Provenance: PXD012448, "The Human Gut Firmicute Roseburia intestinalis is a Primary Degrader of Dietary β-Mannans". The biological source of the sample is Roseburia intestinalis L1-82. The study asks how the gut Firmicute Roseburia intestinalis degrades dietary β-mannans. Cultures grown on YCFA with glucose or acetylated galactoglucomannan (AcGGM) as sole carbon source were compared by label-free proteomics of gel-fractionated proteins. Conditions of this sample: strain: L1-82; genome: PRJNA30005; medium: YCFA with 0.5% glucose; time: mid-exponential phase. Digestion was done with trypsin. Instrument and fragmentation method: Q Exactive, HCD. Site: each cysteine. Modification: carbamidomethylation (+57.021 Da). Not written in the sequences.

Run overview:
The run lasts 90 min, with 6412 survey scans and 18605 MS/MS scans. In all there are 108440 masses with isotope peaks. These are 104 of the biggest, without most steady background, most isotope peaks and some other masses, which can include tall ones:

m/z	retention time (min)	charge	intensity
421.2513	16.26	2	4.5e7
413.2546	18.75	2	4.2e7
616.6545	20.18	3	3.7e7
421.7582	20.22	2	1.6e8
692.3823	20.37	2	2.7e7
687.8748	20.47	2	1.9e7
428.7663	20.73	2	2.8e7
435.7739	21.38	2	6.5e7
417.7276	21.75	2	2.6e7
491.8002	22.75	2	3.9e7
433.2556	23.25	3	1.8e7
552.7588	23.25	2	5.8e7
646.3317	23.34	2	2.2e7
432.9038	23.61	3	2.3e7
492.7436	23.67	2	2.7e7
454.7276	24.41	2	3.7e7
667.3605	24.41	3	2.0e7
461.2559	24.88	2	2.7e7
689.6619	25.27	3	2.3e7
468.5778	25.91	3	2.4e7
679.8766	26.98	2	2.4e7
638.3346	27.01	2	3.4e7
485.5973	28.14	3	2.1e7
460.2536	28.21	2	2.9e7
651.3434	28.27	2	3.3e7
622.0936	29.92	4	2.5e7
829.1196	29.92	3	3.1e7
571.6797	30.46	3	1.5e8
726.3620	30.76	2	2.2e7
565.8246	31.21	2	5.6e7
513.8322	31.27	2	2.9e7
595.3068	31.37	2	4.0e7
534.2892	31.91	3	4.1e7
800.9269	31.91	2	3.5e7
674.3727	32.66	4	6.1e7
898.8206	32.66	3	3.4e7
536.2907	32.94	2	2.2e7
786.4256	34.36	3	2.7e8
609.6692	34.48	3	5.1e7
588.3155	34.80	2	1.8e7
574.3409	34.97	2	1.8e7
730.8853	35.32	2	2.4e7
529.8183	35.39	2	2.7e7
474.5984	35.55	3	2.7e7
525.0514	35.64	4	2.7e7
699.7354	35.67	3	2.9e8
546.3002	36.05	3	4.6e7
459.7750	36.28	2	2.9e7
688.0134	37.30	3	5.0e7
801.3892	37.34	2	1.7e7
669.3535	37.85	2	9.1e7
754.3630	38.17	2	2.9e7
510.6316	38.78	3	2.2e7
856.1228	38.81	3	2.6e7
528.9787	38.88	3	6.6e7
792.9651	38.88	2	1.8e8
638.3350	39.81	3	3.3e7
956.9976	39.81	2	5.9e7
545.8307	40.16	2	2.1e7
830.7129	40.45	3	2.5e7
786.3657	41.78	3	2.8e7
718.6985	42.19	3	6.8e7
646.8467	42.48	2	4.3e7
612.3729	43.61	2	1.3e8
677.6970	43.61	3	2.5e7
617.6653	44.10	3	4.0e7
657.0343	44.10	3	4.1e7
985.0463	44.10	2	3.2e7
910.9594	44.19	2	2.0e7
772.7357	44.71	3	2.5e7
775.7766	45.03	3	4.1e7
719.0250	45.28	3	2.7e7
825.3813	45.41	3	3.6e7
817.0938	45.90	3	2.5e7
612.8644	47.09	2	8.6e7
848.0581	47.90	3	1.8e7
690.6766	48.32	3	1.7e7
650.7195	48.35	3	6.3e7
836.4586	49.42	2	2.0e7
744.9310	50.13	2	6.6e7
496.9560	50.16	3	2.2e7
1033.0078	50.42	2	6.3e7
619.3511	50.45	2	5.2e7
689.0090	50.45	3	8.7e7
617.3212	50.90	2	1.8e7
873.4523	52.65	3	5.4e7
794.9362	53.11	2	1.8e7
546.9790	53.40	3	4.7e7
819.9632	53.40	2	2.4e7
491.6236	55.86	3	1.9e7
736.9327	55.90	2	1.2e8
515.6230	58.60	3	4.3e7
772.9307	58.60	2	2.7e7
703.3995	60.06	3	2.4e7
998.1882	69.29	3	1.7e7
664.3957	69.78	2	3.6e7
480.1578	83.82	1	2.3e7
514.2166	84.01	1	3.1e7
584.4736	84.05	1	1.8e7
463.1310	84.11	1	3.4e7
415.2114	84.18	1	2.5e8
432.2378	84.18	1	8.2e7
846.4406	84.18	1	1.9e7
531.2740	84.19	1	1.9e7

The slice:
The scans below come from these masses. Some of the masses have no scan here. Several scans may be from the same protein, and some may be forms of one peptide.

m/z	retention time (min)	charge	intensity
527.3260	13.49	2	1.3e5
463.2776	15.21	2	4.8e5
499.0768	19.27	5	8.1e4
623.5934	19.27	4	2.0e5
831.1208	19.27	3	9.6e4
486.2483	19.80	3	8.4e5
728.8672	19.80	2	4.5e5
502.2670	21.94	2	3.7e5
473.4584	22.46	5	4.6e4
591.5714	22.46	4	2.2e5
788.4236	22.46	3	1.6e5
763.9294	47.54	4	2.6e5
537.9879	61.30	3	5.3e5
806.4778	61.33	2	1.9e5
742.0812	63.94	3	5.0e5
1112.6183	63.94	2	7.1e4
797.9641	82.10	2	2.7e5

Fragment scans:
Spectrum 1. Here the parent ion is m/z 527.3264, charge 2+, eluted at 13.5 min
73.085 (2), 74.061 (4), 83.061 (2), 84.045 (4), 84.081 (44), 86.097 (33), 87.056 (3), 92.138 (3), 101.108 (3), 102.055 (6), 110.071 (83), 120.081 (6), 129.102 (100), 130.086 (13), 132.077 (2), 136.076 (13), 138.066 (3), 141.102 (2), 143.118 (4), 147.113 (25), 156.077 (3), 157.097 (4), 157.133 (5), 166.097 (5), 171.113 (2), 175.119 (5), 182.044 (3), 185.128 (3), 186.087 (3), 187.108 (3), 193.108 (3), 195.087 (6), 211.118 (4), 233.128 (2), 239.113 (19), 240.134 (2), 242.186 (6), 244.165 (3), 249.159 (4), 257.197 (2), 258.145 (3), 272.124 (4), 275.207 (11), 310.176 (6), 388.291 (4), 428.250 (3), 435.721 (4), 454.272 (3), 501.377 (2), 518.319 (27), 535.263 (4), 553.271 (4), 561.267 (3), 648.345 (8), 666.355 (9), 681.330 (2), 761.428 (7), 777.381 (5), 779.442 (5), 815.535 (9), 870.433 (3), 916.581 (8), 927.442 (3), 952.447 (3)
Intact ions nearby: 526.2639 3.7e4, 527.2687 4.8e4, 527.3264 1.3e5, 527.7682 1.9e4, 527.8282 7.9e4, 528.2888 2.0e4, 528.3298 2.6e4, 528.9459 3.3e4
Assignment: HTGASVLLKK, probability 99%
From: Small ribosomal subunit protein uS5 (rpsE, C7GCY7)
Ions assigned:
74.061: Imm-T
84.081: Imm-K-NH3
86.097: Imm-L/I
101.108: Imm-K
110.071: Imm-H
129.102: y1-H2O
130.086: y1-NH3
147.113: y1
187.108: internal SV
211.118: a2
239.113: b2
240.134: internal ASV-H2O
242.186: internal LK
257.197: y2-H2O
258.145: internal ASV
275.207: y2
388.291: y3
454.272: b9^2
501.377: y4
518.319: precursor-H2O^2
535.263: b6-H2O
553.271: b6
648.345: b7-H2O
666.355: b7
761.428: b8-H2O
779.442: b8
815.535: y8
916.581: y9

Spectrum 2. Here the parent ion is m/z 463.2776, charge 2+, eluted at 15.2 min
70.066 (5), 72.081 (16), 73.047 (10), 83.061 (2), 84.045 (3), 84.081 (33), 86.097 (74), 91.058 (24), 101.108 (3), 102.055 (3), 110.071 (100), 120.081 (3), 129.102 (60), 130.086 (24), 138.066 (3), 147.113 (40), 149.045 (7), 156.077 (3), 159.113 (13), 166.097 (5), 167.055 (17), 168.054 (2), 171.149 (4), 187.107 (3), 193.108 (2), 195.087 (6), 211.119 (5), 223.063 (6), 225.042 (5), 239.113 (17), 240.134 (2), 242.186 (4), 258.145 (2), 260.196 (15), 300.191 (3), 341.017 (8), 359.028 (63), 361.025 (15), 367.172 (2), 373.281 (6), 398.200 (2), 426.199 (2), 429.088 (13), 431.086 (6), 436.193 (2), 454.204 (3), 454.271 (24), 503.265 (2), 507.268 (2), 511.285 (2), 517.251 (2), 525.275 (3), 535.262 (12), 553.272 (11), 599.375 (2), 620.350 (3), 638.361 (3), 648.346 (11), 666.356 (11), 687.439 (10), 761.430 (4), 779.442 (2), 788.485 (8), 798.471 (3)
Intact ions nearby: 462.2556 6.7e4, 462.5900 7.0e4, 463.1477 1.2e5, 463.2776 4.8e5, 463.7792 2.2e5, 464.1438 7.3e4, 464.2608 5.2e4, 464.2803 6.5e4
Compared with scan 1, this peptide measures about 128.10 Da lighter. The peaks in common include scan 1's b2, b6, b7, b8 and y1. Moved by the same mass: that scan's y3 to 260.196 (y2 here), y4 to 373.281 (y3 here), y8 to 687.439 (y7 here), y9 to 788.485 (y8 here).
Assignment: HTGASVLLK, probability 99%
From: Small ribosomal subunit protein uS5 (rpsE, C7GCY7)
Ions assigned:
72.081: Imm-V
84.081: Imm-K-NH3
86.097: Imm-L/I
101.108: Imm-K
110.071: Imm-H
129.102: y1-H2O
130.086: y1-NH3
147.113: y1
159.113: internal SV-CO
187.107: internal SV
211.119: a2
239.113: b2
240.134: internal ASV-H2O
242.186: y2-H2O
258.145: internal ASV
260.196: y2
300.191: internal SVL
367.172: b4
373.281: y3
436.193: b5-H2O
454.204: b5
454.271: precursor-H2O^2
525.275: a6
535.262: b6-H2O
553.272: b6
638.361: a7
648.346: b7-H2O
666.356: b7
687.439: y7
761.430: b8-H2O
779.442: b8
788.485: y8

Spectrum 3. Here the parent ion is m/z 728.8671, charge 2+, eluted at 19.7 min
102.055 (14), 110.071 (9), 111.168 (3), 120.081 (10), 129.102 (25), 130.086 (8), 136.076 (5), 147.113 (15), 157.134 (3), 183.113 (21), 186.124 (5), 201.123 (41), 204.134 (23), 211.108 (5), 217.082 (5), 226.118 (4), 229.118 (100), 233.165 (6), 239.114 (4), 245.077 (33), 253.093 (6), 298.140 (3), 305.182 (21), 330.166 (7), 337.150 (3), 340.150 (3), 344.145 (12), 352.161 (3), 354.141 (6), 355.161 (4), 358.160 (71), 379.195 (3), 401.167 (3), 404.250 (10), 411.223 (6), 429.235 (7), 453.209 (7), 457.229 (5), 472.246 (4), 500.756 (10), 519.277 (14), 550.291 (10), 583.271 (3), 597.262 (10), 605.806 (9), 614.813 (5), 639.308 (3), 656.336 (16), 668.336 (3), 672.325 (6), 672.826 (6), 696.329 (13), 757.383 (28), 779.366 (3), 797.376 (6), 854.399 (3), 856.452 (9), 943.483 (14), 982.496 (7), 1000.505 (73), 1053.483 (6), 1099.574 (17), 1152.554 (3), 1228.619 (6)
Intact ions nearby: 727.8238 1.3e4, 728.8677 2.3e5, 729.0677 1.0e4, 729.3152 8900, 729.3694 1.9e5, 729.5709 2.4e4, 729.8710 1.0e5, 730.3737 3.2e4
Assignment: LDEVGSVTHDVTGK, probability 99%
From: Small ribosomal subunit protein uS5 (rpsE, C7GCY7)
Ions assigned:
102.055: Imm-E
110.071: Imm-H
129.102: y1-H2O
130.086: y1-NH3
147.113: y1
186.124: y2-H2O
201.123: a2
204.134: y2
211.108: b2-H2O
217.082: internal DE-CO
229.118: b2
239.114: internal TH
245.077: internal DE
253.093: internal HD
305.182: y3
330.166: a3
340.150: b3-H2O
344.145: internal DEV
352.161: internal HDV
354.141: internal THD
358.160: b3
379.195: y7^2
401.167: internal DEVG
404.250: y4
429.235: a4
453.209: internal VTHD
457.229: b4
472.246: y9^2
500.756: y10^2
519.277: y5
550.291: y11^2
583.271: b6-H2O
605.806: y12-H2O^2
614.813: y12^2
639.308: y6-NH3
656.336: y6
672.325: y13^2
672.826: y13^2 isotope
757.383: y7
856.452: y8
943.483: y9
982.496: y10-H2O
1000.505: y10
1053.483: b10
1099.574: y11
1152.554: b11
1228.619: y12

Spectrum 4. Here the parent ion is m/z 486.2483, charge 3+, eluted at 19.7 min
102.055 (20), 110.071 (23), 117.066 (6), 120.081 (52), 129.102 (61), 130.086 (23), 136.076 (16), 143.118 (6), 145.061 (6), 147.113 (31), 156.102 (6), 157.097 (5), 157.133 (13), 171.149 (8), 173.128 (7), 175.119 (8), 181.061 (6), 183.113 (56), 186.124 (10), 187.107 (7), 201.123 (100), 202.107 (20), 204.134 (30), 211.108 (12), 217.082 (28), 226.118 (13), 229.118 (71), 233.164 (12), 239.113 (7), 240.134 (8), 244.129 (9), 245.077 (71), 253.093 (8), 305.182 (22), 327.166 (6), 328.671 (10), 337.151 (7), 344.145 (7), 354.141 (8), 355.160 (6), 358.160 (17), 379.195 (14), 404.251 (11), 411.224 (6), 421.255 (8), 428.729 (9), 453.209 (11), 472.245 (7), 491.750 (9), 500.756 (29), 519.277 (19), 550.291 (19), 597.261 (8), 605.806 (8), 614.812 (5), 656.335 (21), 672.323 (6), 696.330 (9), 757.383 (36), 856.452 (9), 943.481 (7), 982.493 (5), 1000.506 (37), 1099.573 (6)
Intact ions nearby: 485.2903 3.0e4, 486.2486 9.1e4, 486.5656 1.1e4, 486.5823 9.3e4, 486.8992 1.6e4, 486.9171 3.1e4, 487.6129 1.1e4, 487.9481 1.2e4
The same neutral mass as scan 3, at another charge and at about the same time. Shared peaks include that scan's y9, y9^2, y10, y10^2, y11, y11^2, y12^2 and y13^2.
Assignment: LDEVGSVTHDVTGK, probability 99%
From: Small ribosomal subunit protein uS5 (rpsE, C7GCY7)
Ions assigned:
102.055: Imm-E
110.071: Imm-H
117.066: internal GS-CO
129.102: y1-H2O
130.086: y1-NH3
145.061: internal GS
147.113: y1
157.097: internal VG
186.124: y2-H2O
187.107: y2-NH3
201.123: a2
204.134: y2
211.108: b2-H2O
217.082: internal DE-CO
226.118: internal VGS-H2O
229.118: b2
239.113: internal TH
244.129: internal VGS
245.077: internal DE
253.093: internal HD
305.182: y3
328.671: y6^2
344.145: internal DEV
354.141: internal THD
358.160: b3
379.195: y7^2
404.251: y4
428.729: y8^2
453.209: internal VTHD
472.245: y9^2
491.750: y10-H2O^2
500.756: y10^2
519.277: y5
550.291: y11^2
605.806: y12-H2O^2
614.812: y12^2
656.335: y6
672.323: y13^2
757.383: y7
856.452: y8
943.481: y9
982.493: y10-H2O
1000.506: y10
1099.573: y11

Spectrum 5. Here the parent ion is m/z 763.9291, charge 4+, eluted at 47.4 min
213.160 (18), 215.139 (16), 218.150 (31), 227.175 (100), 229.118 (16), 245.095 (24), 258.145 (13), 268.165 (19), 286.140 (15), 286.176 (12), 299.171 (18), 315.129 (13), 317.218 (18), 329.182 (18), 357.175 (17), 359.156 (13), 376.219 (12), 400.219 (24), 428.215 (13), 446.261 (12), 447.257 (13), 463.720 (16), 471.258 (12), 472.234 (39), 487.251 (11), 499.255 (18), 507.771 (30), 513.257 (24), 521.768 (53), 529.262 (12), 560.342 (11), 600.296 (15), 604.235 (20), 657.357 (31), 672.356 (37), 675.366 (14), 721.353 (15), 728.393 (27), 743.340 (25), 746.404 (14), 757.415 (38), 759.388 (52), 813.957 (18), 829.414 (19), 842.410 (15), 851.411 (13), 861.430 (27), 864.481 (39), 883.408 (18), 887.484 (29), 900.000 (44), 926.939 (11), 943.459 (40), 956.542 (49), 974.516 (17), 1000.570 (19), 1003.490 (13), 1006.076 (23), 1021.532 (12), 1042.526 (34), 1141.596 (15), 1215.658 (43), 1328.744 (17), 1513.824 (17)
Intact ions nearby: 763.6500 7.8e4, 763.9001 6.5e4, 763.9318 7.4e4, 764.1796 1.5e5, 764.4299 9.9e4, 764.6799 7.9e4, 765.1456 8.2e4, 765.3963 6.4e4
Assignment: SLGSNNKQNVVLATINALSQLKSPEEVAK, probability 90%
From: Small ribosomal subunit protein uS5 (rpsE, C7GCY7)
Ions assigned:
213.160: internal VL
215.139: internal TI
218.150: y2
229.118: internal EV
258.145: b3
268.165: internal LAT-H2O
286.176: internal LAT
299.171: internal INA
317.218: y3
329.182: internal TIN
400.219: internal ATIN
446.261: y4
463.720: b9-NH3^2
472.234: b9^2
513.257: b10-NH3^2
521.768: b10^2
672.356: y6
757.415: y14^2
759.388: y7
813.957: y15^2
829.414: b8
864.481: y16^2
887.484: y8
900.000: y17^2
943.459: b9
956.542: y18^2
1000.570: y9
1006.076: y19^2
1042.526: b10
1141.596: b11
1215.658: y11
1328.744: y12
1513.824: y14
Probable co-eluting peptide: ESYGNALVEVGKEHEDLIVLDADLAGATK, charge 4, m/z 764.89; its peaks: y4 376.219, y5 447.257, y6 560.342, y7 675.366, y8 746.404, y9 861.430, y10 974.516

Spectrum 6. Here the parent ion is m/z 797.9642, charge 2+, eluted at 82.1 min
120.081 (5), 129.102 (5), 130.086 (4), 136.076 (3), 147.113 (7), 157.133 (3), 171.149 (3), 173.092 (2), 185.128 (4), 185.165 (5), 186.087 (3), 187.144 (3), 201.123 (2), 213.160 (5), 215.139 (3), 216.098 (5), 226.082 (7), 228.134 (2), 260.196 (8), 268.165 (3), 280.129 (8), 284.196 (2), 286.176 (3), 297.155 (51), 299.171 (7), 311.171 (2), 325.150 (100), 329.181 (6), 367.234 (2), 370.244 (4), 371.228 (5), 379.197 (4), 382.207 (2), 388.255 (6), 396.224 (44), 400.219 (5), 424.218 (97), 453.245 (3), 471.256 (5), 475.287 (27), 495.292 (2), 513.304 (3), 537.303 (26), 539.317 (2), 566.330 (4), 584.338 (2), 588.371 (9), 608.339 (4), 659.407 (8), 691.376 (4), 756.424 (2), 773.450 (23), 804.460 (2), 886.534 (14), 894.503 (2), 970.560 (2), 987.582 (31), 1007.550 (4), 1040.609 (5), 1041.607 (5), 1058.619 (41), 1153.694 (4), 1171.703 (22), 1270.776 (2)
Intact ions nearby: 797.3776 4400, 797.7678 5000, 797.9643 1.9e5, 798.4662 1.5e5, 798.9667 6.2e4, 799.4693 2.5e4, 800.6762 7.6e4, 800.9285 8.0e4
Assignment: [-17.0265]-QNVVLATINALSQLK, probability 99%
From: Small ribosomal subunit protein uS5 (rpsE, C7GCY7)
Ions assigned:
129.102: y1-H2O
130.086: y1-NH3
147.113: y1
157.133: internal LA-CO
173.092: internal AT
185.128: internal LA
185.165: internal VL-CO
186.087: internal NA
187.144: internal TI-CO
201.123: internal LS
213.160: internal VL
215.139: internal TI
216.098: internal SQ
226.082: b2
228.134: internal IN
260.196: y2
268.165: internal LAT-H2O
284.196: internal VLA
286.176: internal LAT
297.155: a3
299.171: internal INA
311.171: internal TIN-H2O
325.150: b3
329.181: internal TIN
370.244: y3-H2O
371.228: y3-NH3
388.255: y3
396.224: a4
400.219: internal ATIN
424.218: b4
475.287: y4
537.303: b5
588.371: y5
608.339: b6
659.407: y6
691.376: b7-H2O
756.424: y7-NH3
773.450: y7
804.460: b8-H2O
886.534: y8
970.560: y9-NH3
987.582: y9
1007.550: b10
1040.609: y10-H2O
1041.607: y10-H2O isotope
1058.619: y10
1153.694: y11-H2O
1171.703: y11
1270.776: y12

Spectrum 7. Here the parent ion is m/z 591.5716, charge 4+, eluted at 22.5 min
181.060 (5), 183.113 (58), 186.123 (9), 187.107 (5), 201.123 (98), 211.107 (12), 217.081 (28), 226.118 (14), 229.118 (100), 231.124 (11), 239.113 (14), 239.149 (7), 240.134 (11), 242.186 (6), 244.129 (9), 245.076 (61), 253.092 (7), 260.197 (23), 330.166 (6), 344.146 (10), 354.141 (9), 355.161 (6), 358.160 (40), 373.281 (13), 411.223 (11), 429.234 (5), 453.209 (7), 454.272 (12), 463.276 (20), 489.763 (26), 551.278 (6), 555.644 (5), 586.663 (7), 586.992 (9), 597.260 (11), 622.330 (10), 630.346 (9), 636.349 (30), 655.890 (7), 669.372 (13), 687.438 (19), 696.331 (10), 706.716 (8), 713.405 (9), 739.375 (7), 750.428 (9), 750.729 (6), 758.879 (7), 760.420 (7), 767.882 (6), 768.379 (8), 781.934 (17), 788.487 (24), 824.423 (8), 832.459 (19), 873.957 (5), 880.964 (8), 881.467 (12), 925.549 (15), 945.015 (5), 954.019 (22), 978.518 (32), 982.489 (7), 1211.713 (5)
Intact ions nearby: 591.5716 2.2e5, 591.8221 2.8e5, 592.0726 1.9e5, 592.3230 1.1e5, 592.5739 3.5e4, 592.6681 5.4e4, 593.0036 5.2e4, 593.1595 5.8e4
Against scan 4, this peptide measures about 906.53 Da heavier. Recurring here: that scan's b2 and b3. Shifted by that mass, divided by the ion's charge: that scan's y3 to 1211.713 (y12 here), y6^2 to 781.934 (y15^2 here), y7^2 to 832.459 (y16^2 here), y10^2 to 954.019 (y19^2 here).
Assignment: LDEVGSVTHDVTGKHTGASVLLK, probability 99%
From: Small ribosomal subunit protein uS5 (rpsE, C7GCY7)
Ions assigned:
186.123: internal GK
187.107: internal SV
201.123: a2
211.107: b2-H2O
217.081: internal DE-CO
226.118: internal VGS-H2O
229.118: b2
239.113: internal TH
242.186: y2-H2O
244.129: internal VGS
245.076: internal DE
253.092: internal HD
260.197: y2
330.166: a3
344.146: internal DEV
354.141: internal THD
358.160: b3
373.281: y3
453.209: internal VTHD
454.272: y9-H2O^2
463.276: y9^2
636.349: y19^3
655.890: y13^2
669.372: y20^3
687.438: y7
713.405: y14^2
750.729: y22^3
781.934: y15^2
788.487: y8
832.459: y16^2
925.549: y9
945.015: y19-H2O^2
954.019: y19^2
1211.713: y12

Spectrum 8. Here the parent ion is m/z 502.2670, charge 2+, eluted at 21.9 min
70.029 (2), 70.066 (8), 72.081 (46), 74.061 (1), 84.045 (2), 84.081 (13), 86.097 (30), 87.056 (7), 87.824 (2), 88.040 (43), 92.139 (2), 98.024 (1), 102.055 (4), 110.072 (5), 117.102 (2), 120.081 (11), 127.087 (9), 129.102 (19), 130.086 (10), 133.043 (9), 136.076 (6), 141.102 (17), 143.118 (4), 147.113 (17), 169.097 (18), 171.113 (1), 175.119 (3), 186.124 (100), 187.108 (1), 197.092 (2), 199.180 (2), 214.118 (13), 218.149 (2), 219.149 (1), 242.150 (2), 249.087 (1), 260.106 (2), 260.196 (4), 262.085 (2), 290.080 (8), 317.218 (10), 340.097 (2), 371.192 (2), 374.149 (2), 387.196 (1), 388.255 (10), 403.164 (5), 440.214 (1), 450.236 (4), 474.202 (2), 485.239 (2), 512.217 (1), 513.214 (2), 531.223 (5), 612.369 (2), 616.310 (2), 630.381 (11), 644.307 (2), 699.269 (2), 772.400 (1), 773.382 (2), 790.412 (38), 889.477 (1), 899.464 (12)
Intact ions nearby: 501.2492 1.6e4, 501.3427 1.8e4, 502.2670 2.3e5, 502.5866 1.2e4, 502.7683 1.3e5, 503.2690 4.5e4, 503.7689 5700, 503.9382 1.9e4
Assignment: NVCELAGIK, probability 99%
From: Small ribosomal subunit protein uS5 (rpsE, C7GCY7)
Ions assigned:
72.081: Imm-V
84.045: Imm-E-H2O
84.081: Imm-K-NH3
86.097: Imm-L/I
87.056: a1
102.055: Imm-E
129.102: y1-H2O
130.086: y1-NH3
133.043: Imm-C(cam)
143.118: internal GI-CO
147.113: y1
171.113: internal GI
186.124: a2
197.092: b2-NH3
214.118: b2
242.150: internal LAG
260.106: internal VC
260.196: y2
262.085: internal CE-CO
290.080: internal CE
317.218: y3
371.192: internal ELAG
374.149: b3
387.196: y7-NH3^2
388.255: y4
403.164: internal CEL
474.202: internal CELA
612.369: y6-H2O
630.381: y6
772.400: y7-H2O
773.382: y7-NH3
790.412: y7
889.477: y8

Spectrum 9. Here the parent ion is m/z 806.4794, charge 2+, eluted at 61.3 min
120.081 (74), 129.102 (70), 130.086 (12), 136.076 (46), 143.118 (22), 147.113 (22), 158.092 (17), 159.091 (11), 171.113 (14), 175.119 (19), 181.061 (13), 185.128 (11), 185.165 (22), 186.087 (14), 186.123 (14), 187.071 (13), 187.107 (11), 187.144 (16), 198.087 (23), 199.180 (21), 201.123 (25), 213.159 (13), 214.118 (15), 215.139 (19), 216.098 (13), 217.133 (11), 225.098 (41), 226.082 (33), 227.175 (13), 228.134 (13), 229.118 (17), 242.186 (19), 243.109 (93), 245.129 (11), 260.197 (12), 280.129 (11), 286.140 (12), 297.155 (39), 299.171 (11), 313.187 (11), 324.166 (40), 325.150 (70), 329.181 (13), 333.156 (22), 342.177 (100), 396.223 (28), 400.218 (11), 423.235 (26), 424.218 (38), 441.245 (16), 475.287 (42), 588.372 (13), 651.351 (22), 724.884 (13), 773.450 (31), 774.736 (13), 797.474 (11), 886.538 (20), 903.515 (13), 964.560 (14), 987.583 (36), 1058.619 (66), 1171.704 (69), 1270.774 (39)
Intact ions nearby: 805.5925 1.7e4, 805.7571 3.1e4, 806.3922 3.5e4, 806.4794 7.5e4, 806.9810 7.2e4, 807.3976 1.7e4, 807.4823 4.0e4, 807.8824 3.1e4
Against scan 6, this peptide measures about 17.03 Da heavier. Recurring here: that scan's y4, y5, y7, y8, y9, y10, y11 and y12. Shifted by that mass: that scan's b2 to 243.109, b3 to 342.177, b4 to 441.245.
Assignment: QNVVLATINALSQLK, probability 99%
From: Small ribosomal subunit protein uS5 (rpsE, C7GCY7)
Ions assigned:
129.102: y1-H2O
130.086: y1-NH3
147.113: y1
158.092: internal NA-CO
185.128: internal LA
185.165: internal VL-CO
186.087: internal NA
186.123: internal NV-CO
187.144: internal TI-CO
198.087: internal SQ-H2O
201.123: internal LS
213.159: internal VL
214.118: internal NV
215.139: internal TI
216.098: internal SQ
225.098: b2-H2O
226.082: b2-NH3
228.134: internal IN
242.186: y2-H2O
243.109: b2
260.197: y2
299.171: internal INA
313.187: internal NVV
324.166: b3-H2O
325.150: b3-NH3
329.181: internal TIN
342.177: b3
400.218: internal ATIN
423.235: b4-H2O
424.218: b4-NH3
441.245: b4
475.287: y4
588.372: y5
773.450: y7
797.474: precursor-H2O^2
886.538: y8
987.583: y9
1058.619: y10
1171.704: y11
1270.774: y12

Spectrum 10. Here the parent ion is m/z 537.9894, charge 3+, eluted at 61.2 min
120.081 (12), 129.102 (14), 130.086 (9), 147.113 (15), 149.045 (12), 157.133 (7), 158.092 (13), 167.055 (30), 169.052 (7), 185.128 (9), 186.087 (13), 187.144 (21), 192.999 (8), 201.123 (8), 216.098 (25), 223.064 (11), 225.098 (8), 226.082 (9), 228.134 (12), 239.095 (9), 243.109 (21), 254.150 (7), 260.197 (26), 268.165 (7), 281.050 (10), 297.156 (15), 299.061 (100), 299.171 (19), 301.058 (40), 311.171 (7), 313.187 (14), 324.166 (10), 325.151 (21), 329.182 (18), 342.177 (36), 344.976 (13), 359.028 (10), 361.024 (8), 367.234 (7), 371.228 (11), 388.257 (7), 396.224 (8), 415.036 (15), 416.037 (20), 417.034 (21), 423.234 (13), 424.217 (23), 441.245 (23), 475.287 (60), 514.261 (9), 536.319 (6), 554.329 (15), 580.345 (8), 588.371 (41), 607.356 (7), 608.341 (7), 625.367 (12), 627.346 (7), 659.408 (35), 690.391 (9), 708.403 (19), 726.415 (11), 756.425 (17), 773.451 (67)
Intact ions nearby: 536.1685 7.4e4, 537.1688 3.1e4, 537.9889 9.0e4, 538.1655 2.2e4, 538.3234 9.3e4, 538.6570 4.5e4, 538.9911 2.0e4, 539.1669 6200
Same neutral mass as scan 9, at another charge and at about the same time. The peaks in common include scan 9's b2, b3, b4, y1, y2, y4, y5 and y7.
Assignment: QNVVLATINALSQLK, probability 99%
From: Small ribosomal subunit protein uS5 (rpsE, C7GCY7)
Ions assigned:
129.102: y1-H2O
130.086: y1-NH3
147.113: y1
157.133: internal LA-CO
158.092: internal NA-CO
185.128: internal LA
186.087: internal NA
201.123: internal LS
216.098: internal SQ
225.098: b2-H2O
226.082: b2-NH3
228.134: internal IN
243.109: b2
260.197: y2
299.171: internal INA
311.171: internal TIN-H2O
313.187: internal NVV
324.166: b3-H2O
325.151: b3-NH3
329.182: internal TIN
342.177: b3
371.228: y3-NH3
388.257: y3
423.234: b4-H2O
424.217: b4-NH3
441.245: b4
475.287: y4
536.319: b5-H2O
554.329: b5
588.371: y5
607.356: b6-H2O
608.341: b6-NH3
625.367: b6
659.408: y6
708.403: b7-H2O
726.415: b7
756.425: y7-NH3
773.451: y7

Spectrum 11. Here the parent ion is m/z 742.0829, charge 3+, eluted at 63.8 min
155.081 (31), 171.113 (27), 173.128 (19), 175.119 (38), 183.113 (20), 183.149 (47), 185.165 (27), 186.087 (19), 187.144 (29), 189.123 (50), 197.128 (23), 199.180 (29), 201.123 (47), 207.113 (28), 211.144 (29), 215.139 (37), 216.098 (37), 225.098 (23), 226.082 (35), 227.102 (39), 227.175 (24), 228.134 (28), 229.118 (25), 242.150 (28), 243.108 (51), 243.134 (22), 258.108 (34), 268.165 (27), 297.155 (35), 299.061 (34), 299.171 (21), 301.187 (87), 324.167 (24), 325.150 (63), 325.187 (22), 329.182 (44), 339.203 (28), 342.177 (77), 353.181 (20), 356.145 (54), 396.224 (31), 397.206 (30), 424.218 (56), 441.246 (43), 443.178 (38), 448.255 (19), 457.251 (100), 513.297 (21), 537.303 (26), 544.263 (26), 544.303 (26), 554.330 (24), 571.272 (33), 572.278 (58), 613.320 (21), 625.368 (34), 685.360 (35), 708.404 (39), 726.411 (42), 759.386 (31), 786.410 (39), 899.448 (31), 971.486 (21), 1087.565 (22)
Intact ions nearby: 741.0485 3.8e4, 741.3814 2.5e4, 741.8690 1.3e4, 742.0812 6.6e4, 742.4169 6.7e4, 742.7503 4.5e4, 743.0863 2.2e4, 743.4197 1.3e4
Relative to scan 10, this peptide measures about 612.28 Da heavier. Recurring here: that scan's b2, b3, b4, b5, b6 and b7. Shifted by that mass: scan 10's y1 to 759.386 (y7 here), y4 to 1087.565 (y10 here).
Assignment: QNVVLATINALSQLKSPEEVA, probability 99%
From: Small ribosomal subunit protein uS5 (rpsE, C7GCY7)
Ions assigned:
171.113: y2-H2O
189.123: y2
225.098: b2-H2O
226.082: b2-NH3
243.108: b2
299.171: internal INA
324.167: b3-H2O
325.150: b3-NH3
329.182: internal TIN
342.177: b3
356.145: internal PEE
424.218: b4-NH3
441.246: b4
443.178: internal SPEE
537.303: b5-NH3
544.263: y5
554.330: b5
625.368: b6
708.404: b7-H2O
726.411: b7
759.386: y7
1087.565: y10

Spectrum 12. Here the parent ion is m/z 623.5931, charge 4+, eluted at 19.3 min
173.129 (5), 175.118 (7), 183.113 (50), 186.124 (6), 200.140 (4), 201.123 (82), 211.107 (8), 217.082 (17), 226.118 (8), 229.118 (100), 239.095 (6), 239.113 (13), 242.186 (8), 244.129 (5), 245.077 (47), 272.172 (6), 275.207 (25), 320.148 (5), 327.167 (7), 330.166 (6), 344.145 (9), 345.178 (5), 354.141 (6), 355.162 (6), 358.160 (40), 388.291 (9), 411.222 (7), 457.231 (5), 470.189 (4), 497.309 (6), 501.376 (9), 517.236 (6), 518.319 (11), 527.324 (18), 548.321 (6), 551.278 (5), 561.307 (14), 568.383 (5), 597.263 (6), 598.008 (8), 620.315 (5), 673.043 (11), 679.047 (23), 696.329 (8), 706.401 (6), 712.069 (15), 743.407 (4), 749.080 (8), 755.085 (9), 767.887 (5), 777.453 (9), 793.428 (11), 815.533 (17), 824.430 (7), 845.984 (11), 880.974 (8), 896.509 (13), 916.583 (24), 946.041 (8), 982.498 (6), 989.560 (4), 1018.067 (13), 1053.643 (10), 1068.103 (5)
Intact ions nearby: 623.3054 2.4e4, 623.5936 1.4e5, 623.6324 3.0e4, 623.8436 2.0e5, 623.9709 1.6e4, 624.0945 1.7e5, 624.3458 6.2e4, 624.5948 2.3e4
Relative to scan 7, this peptide measures about 128.09 Da heavier. Recurring here: scan 7's b2 and b3. Moved by the same mass: scan 7's y2 to 388.291 (y3 here), y3 to 501.376 (y4 here), y7 to 815.533 (y8 here), y8 to 916.583 (y9 here), y9 to 1053.643 (y10 here).
Assignment: LDEVGSVTHDVTGKHTGASVLLKK, probability 99%
From: Small ribosomal subunit protein uS5 (rpsE, C7GCY7)
Ions assigned:
186.124: internal GK
201.123: a2
211.107: b2-H2O
217.082: internal DE-CO
226.118: internal VGS-H2O
229.118: b2
239.113: internal TH
242.186: internal LK
244.129: internal VGS
245.077: internal DE
275.207: y2
330.166: a3
344.145: internal DEV
345.178: internal GSVT
354.141: internal THD
358.160: b3
388.291: y3
457.231: b4
501.376: y4
518.319: y10-H2O^2
527.324: y10^2
598.008: y17^3
679.047: y20^3
712.069: y21^3
755.085: y22^3
777.453: y15^2
793.428: y23^3
815.533: y8
845.984: y16^2
896.509: y17^2
916.583: y9
946.041: y18^2
989.560: y19^2
1018.067: y20^2
1053.643: y10

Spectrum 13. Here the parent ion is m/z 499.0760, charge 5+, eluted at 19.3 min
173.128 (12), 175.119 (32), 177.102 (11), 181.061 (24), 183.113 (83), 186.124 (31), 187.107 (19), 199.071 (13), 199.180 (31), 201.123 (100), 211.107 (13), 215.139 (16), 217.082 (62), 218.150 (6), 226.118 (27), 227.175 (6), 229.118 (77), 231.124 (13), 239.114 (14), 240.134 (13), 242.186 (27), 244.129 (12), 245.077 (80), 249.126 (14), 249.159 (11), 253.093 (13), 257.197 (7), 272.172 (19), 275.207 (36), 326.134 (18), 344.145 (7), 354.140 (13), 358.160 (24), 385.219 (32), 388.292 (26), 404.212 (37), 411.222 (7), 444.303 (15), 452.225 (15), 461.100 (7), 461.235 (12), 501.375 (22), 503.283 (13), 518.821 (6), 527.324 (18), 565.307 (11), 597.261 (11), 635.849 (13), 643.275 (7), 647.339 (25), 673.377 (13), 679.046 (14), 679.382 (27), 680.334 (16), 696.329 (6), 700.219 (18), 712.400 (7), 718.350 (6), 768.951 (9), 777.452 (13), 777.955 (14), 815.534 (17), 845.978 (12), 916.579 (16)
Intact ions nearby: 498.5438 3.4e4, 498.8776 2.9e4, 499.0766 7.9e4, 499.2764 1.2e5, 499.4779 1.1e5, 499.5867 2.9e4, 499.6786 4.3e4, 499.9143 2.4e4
The same neutral mass as scan 12, in a different charge state and at about the same time. Shared peaks include that scan's y3, y4, y8, y9, y10^2, y15^2, y16^2 and y20^3.
Assignment: LDEVGSVTHDVTGKHTGASVLLKK, probability 90%
From: Small ribosomal subunit protein uS5 (rpsE, C7GCY7)
Ions assigned:
201.123: a2
211.107: b2-H2O
226.118: internal VGS-H2O
229.118: b2
244.129: internal VGS
257.197: y2-H2O
275.207: y2
326.134: internal DEV-H2O
344.145: internal DEV
354.140: internal THD
358.160: b3
388.292: y3
501.375: y4
527.324: y10^2
679.046: y20^3
679.382: y20^3 isotope
777.452: y15^2
777.955: y15^2 isotope
815.534: y8
845.978: y16^2
916.579: y9

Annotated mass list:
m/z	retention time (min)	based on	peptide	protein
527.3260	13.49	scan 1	HTGASVLLKK	rpsE
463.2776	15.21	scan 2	HTGASVLLK	rpsE
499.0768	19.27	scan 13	LDEVGSVTHDVTGKHTGASVLLKK	rpsE
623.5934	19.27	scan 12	LDEVGSVTHDVTGKHTGASVLLKK	rpsE
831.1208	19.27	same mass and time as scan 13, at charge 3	LDEVGSVTHDVTGKHTGASVLLKK	rpsE
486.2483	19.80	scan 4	LDEVGSVTHDVTGK	rpsE
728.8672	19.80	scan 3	LDEVGSVTHDVTGK	rpsE
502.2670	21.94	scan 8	NVCELAGIK	rpsE
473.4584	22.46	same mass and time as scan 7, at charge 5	LDEVGSVTHDVTGKHTGASVLLK	rpsE
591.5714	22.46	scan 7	LDEVGSVTHDVTGKHTGASVLLK	rpsE
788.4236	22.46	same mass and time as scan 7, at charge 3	LDEVGSVTHDVTGKHTGASVLLK	rpsE
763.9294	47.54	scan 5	SLGSNNKQNVVLATINALSQLKSPEEVAK	rpsE
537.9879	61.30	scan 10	QNVVLATINALSQLK	rpsE
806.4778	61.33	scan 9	QNVVLATINALSQLK	rpsE
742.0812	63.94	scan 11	QNVVLATINALSQLKSPEEVA	rpsE
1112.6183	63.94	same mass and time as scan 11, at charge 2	QNVVLATINALSQLKSPEEVA	rpsE
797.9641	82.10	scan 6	[-17.0265]-QNVVLATINALSQLK	rpsE

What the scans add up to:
- Scans 1, 2, 3, 4, 5, 6, 7, 8, 9, 10, 11, 12 and 13: 9 peptides of Small ribosomal subunit protein uS5 (rpsE, C7GCY7). These scans cover residues 78-101, 116-124 and 130-158 of its 169 residues.